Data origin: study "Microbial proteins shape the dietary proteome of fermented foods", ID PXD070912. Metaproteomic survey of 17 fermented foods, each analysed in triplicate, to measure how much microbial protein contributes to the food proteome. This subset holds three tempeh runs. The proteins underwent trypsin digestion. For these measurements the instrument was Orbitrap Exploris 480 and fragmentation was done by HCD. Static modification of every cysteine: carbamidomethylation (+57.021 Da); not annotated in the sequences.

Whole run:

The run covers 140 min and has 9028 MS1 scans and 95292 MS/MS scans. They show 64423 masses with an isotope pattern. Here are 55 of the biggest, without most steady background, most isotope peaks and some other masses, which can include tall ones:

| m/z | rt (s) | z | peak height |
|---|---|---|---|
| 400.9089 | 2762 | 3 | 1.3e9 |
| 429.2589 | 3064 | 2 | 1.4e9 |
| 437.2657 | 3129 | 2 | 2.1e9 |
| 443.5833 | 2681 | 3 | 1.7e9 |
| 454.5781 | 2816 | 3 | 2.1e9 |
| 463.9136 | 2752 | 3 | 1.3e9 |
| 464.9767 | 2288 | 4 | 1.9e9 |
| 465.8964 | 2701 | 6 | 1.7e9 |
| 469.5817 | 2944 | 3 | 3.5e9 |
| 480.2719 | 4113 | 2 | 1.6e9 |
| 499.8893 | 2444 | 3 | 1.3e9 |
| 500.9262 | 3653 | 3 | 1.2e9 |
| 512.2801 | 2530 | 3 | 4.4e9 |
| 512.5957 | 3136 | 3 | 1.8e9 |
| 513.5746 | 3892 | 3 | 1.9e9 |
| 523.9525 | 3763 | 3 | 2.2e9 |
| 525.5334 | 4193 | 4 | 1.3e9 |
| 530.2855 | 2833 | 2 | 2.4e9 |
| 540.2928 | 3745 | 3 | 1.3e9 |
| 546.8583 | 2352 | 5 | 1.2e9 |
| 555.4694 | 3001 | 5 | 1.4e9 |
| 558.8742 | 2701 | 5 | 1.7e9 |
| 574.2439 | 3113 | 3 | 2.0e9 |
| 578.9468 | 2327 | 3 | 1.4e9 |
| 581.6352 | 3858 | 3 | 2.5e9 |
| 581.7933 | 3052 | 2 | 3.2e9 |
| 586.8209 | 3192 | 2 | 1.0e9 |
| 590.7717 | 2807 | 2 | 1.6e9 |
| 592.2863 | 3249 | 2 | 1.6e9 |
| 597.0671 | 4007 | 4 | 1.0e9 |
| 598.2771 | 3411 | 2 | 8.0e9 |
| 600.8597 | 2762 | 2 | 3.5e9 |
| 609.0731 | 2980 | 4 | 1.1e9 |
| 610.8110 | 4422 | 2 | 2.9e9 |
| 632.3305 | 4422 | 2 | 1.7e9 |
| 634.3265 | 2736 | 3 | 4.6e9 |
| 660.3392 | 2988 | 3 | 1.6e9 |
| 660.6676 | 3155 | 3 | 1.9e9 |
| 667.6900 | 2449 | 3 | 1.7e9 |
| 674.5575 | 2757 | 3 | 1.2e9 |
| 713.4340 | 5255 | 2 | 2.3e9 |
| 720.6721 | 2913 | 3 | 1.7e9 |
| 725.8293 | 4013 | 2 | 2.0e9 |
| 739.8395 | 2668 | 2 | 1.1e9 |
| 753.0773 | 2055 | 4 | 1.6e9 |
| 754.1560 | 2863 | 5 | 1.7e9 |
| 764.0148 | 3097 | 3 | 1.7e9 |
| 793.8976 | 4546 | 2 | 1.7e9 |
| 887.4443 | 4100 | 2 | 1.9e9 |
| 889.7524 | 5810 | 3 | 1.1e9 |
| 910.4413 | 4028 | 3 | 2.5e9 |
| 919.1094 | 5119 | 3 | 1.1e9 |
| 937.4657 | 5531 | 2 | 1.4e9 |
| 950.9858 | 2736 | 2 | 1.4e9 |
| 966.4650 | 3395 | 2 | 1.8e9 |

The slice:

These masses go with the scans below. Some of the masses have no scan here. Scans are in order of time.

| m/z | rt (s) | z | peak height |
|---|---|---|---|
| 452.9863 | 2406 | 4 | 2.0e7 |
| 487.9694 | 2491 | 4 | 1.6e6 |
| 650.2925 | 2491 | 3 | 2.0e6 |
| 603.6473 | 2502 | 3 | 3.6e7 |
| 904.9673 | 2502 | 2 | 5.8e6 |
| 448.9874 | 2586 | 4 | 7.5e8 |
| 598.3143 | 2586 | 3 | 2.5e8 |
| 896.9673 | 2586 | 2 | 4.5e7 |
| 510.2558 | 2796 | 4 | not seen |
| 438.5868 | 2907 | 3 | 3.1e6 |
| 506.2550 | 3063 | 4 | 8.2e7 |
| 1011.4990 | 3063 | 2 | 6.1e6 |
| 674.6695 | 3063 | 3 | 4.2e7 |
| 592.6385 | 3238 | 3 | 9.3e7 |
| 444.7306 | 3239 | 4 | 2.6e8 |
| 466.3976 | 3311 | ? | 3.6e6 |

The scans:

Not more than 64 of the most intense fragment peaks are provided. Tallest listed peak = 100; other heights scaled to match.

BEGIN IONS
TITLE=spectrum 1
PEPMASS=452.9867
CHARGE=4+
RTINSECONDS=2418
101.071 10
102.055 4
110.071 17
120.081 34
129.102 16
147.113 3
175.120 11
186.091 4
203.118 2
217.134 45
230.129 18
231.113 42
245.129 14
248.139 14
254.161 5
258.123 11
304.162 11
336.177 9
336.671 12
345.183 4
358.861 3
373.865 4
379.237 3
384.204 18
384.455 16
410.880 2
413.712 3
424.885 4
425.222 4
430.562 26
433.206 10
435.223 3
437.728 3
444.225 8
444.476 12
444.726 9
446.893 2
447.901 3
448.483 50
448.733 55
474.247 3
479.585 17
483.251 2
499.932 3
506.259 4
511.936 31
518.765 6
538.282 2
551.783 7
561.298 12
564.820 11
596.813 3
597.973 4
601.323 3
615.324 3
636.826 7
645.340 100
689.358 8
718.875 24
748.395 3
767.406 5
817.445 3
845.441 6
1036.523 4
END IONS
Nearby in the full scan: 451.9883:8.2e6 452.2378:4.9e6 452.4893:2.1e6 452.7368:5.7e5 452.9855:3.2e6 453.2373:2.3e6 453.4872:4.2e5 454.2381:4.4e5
Fragment assignments: y1 +R (175.12), y2 +E (304.16), y3 +E (433.21), y4 +K (561.30), y5 +Q (689.36), y5^2 (345.18), y6^2 +H (413.71), y8 +P[Oxidation]P (1036.52), y8^2 (518.77), y9^2 +R (596.81), y10^2 +P (645.34), y10^3 (430.56), y11^2 +F (718.88), y11^3 (479.59), y12^2 +P (767.41), y12^3 (511.94), y12^4 (384.20), y5-H2O^2 (336.18), y5-NH3^2 (336.67), y10-NH3^2 (636.83), b2-H2O (258.12), b7-NH3^2 (435.22), b8-H2O^2 (483.25), b9-H2O^2 (551.78), a1 (101.07), a2 (248.14), precursor-H2O^4 (448.48), precursor-NH3^4 (448.73), int(FP-CO) (217.13), int(FP) (245.13), int(PR) (254.16), int(PRP[Oxidation]PH) (601.32), imm E (102.06), imm H (110.07), imm F (120.08), y12^4+i (384.46)
Putative IDs:
- QFPFPRP[Oxidation]PHQKEER 35%
- QFPFPRPP[Oxidation]HQKEER 35%
- none of these 30%

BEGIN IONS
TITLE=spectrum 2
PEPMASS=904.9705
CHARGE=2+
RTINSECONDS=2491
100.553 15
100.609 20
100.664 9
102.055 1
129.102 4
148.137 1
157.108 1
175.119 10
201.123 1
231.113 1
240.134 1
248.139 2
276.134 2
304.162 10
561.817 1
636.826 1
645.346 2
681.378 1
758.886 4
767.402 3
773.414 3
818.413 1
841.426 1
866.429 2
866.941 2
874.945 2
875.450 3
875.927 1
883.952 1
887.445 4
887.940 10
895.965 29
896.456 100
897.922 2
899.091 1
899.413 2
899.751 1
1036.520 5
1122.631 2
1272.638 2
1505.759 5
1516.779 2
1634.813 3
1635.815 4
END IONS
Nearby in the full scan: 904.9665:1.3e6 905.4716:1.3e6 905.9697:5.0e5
Fragment assignments: y1 +R (175.12), y2 +E (304.16), y8 (1036.52), y10^2 +PR (645.35), y12^2 +PF (767.40), b2 +QF (276.13), b6 (773.41), b12 (1505.76), b13 +E (1634.81), y1-H2O (157.11), y10-NH3 (1272.64), y10-NH3^2 (636.83), y12-NH3 (1516.78), y12-NH3^2 (758.89), a2 (248.14), precursor-H2O^2 (895.97), precursor-NH3^2 (896.46), imm E (102.06), b13+i (1635.82)
Putative IDs:
- QFPFPRP[Oxidation]PHQKEER 15%
- QFPFPRPP[Oxidation]HQKEER 15%
- QFPFPRPPH[Oxidation]QKEER 10%
- none of these 60%

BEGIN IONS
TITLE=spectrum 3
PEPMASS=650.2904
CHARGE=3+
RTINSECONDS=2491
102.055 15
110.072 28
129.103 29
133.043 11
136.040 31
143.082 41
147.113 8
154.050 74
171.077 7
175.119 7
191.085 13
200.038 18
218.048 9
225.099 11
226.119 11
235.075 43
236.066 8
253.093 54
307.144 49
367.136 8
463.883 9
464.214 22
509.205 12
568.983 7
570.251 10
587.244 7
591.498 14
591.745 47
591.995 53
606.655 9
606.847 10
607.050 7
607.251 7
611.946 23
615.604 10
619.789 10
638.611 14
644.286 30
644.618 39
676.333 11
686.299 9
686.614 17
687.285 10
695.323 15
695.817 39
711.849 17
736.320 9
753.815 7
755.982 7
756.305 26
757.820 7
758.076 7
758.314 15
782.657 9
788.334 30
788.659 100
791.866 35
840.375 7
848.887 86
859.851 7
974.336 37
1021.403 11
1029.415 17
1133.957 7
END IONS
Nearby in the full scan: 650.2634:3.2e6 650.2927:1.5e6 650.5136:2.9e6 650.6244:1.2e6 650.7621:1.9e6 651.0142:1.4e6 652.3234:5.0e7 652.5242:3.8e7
Fragment assignments: y1 +R (175.12), y10^2 (570.25), y11^2 +V (619.79), y12^2 +L (676.33), y13^2 +A (711.85), y14^2 +C (791.87), y15^2 +N (848.89), y16^3 +H (611.95), b2 +DH (253.09), b3 +N (367.14), y15-NH3^2 (840.38), a2 (225.10), precursor-H2O^3 (644.29), precursor-NH3^3 (644.62), imm E (102.06), imm H (110.07), imm C(cam) (133.04)
Putative IDs:
- DHNCALVCRNEGFSGGR 90%

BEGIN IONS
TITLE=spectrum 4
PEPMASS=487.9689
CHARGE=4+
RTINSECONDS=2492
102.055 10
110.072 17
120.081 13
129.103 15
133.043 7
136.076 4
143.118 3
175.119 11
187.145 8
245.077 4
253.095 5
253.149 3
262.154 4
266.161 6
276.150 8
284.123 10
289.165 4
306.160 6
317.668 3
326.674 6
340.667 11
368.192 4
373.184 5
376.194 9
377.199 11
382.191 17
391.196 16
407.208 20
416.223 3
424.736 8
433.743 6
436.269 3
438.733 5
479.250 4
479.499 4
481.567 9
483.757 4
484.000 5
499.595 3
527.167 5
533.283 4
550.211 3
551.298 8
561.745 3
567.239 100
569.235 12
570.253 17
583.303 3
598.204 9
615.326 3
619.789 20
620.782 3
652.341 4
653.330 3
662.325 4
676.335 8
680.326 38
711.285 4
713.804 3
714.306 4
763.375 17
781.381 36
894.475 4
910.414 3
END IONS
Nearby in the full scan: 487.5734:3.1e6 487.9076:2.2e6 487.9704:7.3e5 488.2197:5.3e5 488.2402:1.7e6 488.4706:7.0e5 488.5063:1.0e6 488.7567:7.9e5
Same neutral mass as scan 3, at another charge and at about the same time. Shared peaks include that scan's b2, y1, y10^2, y11^2 and y12^2.
Fragment assignments: y1 +R (175.12), y3 +GG (289.17), y4 +S (376.19), y10^2 (570.25), y11^2 +V (619.79), y12^2 +L (676.34), b2 +DH (253.10), b4 +NC (527.17), b5 +A (598.20), b6 +L (711.29), b12^2 (713.80), y10-NH3^2 (561.75), imm E (102.06), imm H (110.07), imm F (120.08), imm C(cam) (133.04), b12^2+i (714.31)
Putative IDs:
- DHNCALVCRNEGFSGGR 99%

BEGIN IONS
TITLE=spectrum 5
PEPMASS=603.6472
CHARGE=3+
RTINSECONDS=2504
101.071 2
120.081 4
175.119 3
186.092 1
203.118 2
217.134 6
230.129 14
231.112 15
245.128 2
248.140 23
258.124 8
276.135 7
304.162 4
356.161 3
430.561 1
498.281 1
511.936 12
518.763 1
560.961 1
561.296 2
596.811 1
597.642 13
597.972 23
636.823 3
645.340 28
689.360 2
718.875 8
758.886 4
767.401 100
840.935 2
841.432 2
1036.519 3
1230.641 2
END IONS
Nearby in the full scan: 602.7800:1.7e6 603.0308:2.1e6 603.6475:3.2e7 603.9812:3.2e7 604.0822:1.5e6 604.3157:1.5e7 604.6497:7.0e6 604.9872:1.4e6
Fragment assignments: y1 +R (175.12), y2 +E (304.16), y4 +KE (561.30), y5 +Q (689.36), y8 +P[Oxidation]PH (1036.52), y8^2 (518.76), y9^2 +R (596.81), y10^2 +P (645.34), y11^2 +F (718.88), y12^2 +P (767.40), y12^3 (511.94), y13^2 +F (840.94), y13^3 (560.96), b2 +QF (276.14), y10-NH3^2 (636.82), y12-NH3^2 (758.89), b2-H2O (258.12), b3-NH3 (356.16), a1 (101.07), a2 (248.14), precursor-H2O^3 (597.64), precursor-NH3^3 (597.97), int(FP-CO) (217.13), int(FP) (245.13), int(PFPR) (498.28), imm F (120.08), y13^2+i (841.43)
Putative IDs:
- QFPFPRP[Oxidation]PHQKEER 25%
- QFPFPRPP[Oxidation]HQKEER 25%
- QFPFPRPPH[Oxidation]QKEER 20%
- none of these 30%

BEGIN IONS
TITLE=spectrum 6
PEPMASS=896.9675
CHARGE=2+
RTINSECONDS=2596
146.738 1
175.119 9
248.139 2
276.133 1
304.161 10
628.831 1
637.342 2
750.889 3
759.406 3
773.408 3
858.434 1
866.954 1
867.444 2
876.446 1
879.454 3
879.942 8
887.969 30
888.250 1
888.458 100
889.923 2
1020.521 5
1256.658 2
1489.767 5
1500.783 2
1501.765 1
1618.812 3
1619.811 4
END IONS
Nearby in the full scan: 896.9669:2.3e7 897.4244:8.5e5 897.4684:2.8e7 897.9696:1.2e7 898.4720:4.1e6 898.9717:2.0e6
Fragment assignments: y1 +R (175.12), y2 +E (304.16), y8 (1020.52), y10^2 +PR (637.34), y12^2 +PF (759.41), b2 +QF (276.13), b6 (773.41), b12 (1489.77), b13 +E (1618.81), y10-NH3 (1256.66), y10-NH3^2 (628.83), y12-NH3 (1500.78), y12-NH3^2 (750.89), a2 (248.14), precursor-H2O^2 (887.97), precursor-NH3^2 (888.46), b13+i (1619.81)
Putative IDs:
- QFPFPRPPHQKEER 90%

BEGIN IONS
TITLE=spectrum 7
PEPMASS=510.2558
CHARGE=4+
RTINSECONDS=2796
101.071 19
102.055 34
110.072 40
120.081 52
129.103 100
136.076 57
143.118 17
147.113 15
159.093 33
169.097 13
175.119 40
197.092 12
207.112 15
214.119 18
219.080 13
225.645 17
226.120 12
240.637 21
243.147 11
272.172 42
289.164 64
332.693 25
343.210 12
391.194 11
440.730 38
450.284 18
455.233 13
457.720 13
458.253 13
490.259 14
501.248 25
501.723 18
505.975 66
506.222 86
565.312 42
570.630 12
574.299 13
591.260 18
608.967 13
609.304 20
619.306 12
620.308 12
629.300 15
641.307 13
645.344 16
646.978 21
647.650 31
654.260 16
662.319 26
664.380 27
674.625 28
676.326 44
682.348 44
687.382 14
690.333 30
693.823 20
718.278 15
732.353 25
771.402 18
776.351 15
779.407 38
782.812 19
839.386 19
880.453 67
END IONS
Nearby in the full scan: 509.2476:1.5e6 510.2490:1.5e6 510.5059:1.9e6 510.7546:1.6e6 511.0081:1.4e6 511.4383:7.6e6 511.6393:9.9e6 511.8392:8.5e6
Fragment assignments: y1 +R (175.12), y3 +FK (450.28), y3^2 (225.65), y4 +D (565.31), y5 +V (664.38), y5^2 (332.69), y6 +D (779.41), y7 +T (880.45), y7^2 (440.73), y12^2 (682.35), y12^3 (455.23), y15^3 +M[Oxidation]AK (570.63), y16^3 +D (608.97), y17^3 +N (646.98), b2 +VN (214.12), b2-NH3 (197.09), imm E (102.06), imm F (120.08), y16^3+i (609.30)
Putative IDs:
- VNDM[Oxidation]AKPEASVTDVDFKR 99%

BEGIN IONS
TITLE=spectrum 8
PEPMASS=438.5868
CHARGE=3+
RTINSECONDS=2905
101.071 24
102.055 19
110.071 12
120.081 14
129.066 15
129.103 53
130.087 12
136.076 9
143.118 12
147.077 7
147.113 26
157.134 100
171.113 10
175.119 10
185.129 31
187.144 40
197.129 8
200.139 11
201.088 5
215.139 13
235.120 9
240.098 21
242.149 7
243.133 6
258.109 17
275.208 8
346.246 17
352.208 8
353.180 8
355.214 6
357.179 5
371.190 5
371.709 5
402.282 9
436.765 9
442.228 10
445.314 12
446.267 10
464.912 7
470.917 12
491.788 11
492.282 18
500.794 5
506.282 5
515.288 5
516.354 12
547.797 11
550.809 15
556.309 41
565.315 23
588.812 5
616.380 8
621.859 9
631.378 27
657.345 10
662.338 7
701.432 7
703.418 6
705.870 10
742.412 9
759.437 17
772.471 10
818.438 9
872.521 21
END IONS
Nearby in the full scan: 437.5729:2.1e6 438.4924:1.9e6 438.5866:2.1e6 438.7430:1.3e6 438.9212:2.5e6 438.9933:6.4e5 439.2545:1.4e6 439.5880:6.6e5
Fragment assignments: y1 +K (147.11), y2 +K (275.21), y3 +A (346.25), y4 +V (445.31), y5 +A (516.35), y6 +D (631.38), y7 +Q (759.44), y8 +L (872.52), y8^2 (436.77), y9^2 +Q (500.79), y10^2 +E (565.32), y11^2 +L (621.86), b2 +AL (185.13), b4 +EQ (442.23), y1-H2O (129.10), y1-NH3 (130.09), y7-NH3 (742.41), y7-NH3^2 (371.71), y9-H2O^2 (491.79), y9-NH3^2 (492.28), y10-H2O^2 (556.31), a2 (157.13), int(AK) (200.14), int(LE-CO) (215.14), int(EQ-H2O) (240.10), int(LE) (243.13), int(EQ) (258.11), int(LQD) (357.18), imm Q (101.07), imm E (102.06)
Putative IDs:
- ALEQLQDAVAKK 99%
Likely also present: IGAVPHGLSTDSDVVKR (4+), giving b2 (171.11), y1 (175.12), b3 (242.15), y3 (402.28), y5 (616.38), y7 (818.44)

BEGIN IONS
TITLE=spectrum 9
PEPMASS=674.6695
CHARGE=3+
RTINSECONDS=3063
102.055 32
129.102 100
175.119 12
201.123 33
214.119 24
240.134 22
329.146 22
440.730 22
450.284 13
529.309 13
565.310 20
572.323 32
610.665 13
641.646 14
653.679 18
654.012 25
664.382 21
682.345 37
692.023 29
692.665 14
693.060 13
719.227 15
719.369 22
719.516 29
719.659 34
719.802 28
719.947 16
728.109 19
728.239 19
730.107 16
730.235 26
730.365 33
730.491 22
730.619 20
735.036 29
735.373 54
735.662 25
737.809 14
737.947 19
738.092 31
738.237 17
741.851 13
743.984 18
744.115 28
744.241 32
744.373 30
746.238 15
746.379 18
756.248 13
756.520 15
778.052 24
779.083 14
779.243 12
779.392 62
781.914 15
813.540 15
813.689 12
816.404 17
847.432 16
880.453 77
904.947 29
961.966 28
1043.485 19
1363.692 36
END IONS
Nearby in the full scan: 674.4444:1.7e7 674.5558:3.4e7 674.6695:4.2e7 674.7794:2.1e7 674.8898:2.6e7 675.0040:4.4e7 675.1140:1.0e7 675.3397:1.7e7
Relative to scan 7, this peptide measures about 16.01 Da lighter. The peaks in common include that scan's b2, y1, y3, y4, y5, y7, y7^2 and y12^2. Moved by the same mass, divided by the ion's charge: scan 7's y17^3 to 641.65.
Fragment assignments: y1 +R (175.12), y3 +FK (450.28), y4 +D (565.31), y5 +V (664.38), y7 +TD (880.45), y7^2 (440.73), y12 (1363.69), y12^2 (682.35), y14^2 +AK (781.91), y15^2 +M (847.43), y16^2 +D (904.95), y17^2 +N (961.97), y17^3 (641.65), b2 +VN (214.12), b3 +D (329.15), b10 (1043.49), imm E (102.06)
Putative IDs:
- VNDMAKPEASVTDVDFKR 99%

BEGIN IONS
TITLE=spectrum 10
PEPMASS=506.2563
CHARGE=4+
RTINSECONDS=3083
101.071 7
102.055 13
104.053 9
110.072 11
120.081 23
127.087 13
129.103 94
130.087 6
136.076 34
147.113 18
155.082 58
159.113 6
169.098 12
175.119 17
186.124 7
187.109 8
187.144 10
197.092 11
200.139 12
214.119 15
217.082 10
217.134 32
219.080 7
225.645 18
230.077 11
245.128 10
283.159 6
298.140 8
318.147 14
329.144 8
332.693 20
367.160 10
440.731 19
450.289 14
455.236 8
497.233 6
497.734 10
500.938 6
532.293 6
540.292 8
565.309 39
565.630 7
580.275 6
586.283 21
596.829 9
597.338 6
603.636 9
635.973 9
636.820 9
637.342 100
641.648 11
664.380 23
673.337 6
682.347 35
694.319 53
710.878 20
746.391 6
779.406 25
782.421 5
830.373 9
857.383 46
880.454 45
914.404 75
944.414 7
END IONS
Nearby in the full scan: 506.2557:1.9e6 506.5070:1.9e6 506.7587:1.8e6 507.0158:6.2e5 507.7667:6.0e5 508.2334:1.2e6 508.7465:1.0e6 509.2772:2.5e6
The same neutral mass as scan 9, at another charge and at about the same time. Shared peaks include that scan's b3, y1, y4, y5, y7, y7^2, y12^2 and y17^3.
Fragment assignments: y1 +R (175.12), y3^2 +FK (225.65), y4 +D (565.31), y4^2 (283.16), y5 +V (664.38), y5^2 (332.69), y6 +D (779.41), y7 +T (880.45), y7^2 (440.73), y12^2 (682.35), y12^3 (455.24), y13^2 +K (746.39), y16^3 +DMA (603.64), y17^3 +N (641.65), b2 +VN (214.12), b3 +D (329.14), y3-NH3^2 (217.13), y12-H2O^2 (673.34), b2-NH3 (197.09), a2 (186.12), int(PEA) (298.14), imm E (102.06), imm M (104.05), imm F (120.08)
Putative IDs:
- VNDMAKPEASVTDVDFKR 99%

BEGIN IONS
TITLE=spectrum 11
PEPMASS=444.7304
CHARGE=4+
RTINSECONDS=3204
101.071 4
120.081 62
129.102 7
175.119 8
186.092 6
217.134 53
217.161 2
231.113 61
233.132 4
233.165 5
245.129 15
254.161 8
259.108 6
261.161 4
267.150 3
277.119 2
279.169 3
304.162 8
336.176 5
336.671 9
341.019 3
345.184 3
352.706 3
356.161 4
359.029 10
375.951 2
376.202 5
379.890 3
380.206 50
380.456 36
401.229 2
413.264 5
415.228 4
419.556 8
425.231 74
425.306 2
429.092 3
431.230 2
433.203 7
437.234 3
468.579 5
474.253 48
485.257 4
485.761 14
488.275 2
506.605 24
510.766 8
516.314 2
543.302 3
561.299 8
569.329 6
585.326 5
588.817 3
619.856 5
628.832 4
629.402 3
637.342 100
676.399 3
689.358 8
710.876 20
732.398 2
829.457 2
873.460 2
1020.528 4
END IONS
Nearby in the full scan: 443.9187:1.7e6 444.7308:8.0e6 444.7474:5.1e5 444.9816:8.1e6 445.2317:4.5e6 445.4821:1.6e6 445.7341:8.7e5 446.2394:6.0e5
Against scan 6, this peptide measures about 17.03 Da lighter. The peaks in common include that scan's y1, y2, y8 and y10^2. Shifted by that mass: that scan's b2 to 259.11.
Fragment assignments: y1 +R (175.12), y2 +E (304.16), y3 +E (433.20), y4 +K (561.30), y5 +Q (689.36), y5^2 (345.18), y8 +PPH (1020.53), y8^2 (510.77), y9^2 +R (588.82), y10^2 +P (637.34), y10^3 (425.23), y11^2 +F (710.88), y11^3 (474.25), y12^3 +P (506.61), y12^4 (380.21), b2 +[Gln->pyro-Glu]-QF (259.11), b3 +P (356.16), y5-H2O^2 (336.18), y5-NH3^2 (336.67), y10-NH3^2 (628.83), a2 (231.11), int(FP-CO) (217.13), int(FP) (245.13), int(PR) (254.16), int(FPR) (401.23), int(RPPH) (488.28), int(PRPPH) (585.33), imm Q (101.07), imm F (120.08), y12^4+i (380.46)
Putative IDs:
- [Gln->pyro-Glu]-QFPFPRPPHQKEER 99%

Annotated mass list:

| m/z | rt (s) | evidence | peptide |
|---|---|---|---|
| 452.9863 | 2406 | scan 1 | QFPFPRP[Oxidation]PHQKEER (only a guess) |
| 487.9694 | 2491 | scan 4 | DHNCALVCRNEGFSGGR |
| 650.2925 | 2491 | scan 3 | DHNCALVCRNEGFSGGR |
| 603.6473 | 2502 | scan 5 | QFPFPRP[Oxidation]PHQKEER (only a guess) |
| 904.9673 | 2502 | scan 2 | QFPFPRP[Oxidation]PHQKEER (only a guess) |
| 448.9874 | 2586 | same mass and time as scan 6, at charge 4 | QFPFPRPPHQKEER |
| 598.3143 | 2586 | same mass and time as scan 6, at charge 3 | QFPFPRPPHQKEER |
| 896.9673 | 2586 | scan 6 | QFPFPRPPHQKEER |
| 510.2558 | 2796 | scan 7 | VNDM[Oxidation]AKPEASVTDVDFKR |
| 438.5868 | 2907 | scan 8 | ALEQLQDAVAKK |
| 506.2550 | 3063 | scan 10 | VNDMAKPEASVTDVDFKR |
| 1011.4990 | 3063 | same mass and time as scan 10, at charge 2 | VNDMAKPEASVTDVDFKR |
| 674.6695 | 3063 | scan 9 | VNDMAKPEASVTDVDFKR |
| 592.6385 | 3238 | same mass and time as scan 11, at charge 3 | [Gln->pyro-Glu]-QFPFPRPPHQKEER |
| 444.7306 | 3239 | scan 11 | [Gln->pyro-Glu]-QFPFPRPPHQKEER |
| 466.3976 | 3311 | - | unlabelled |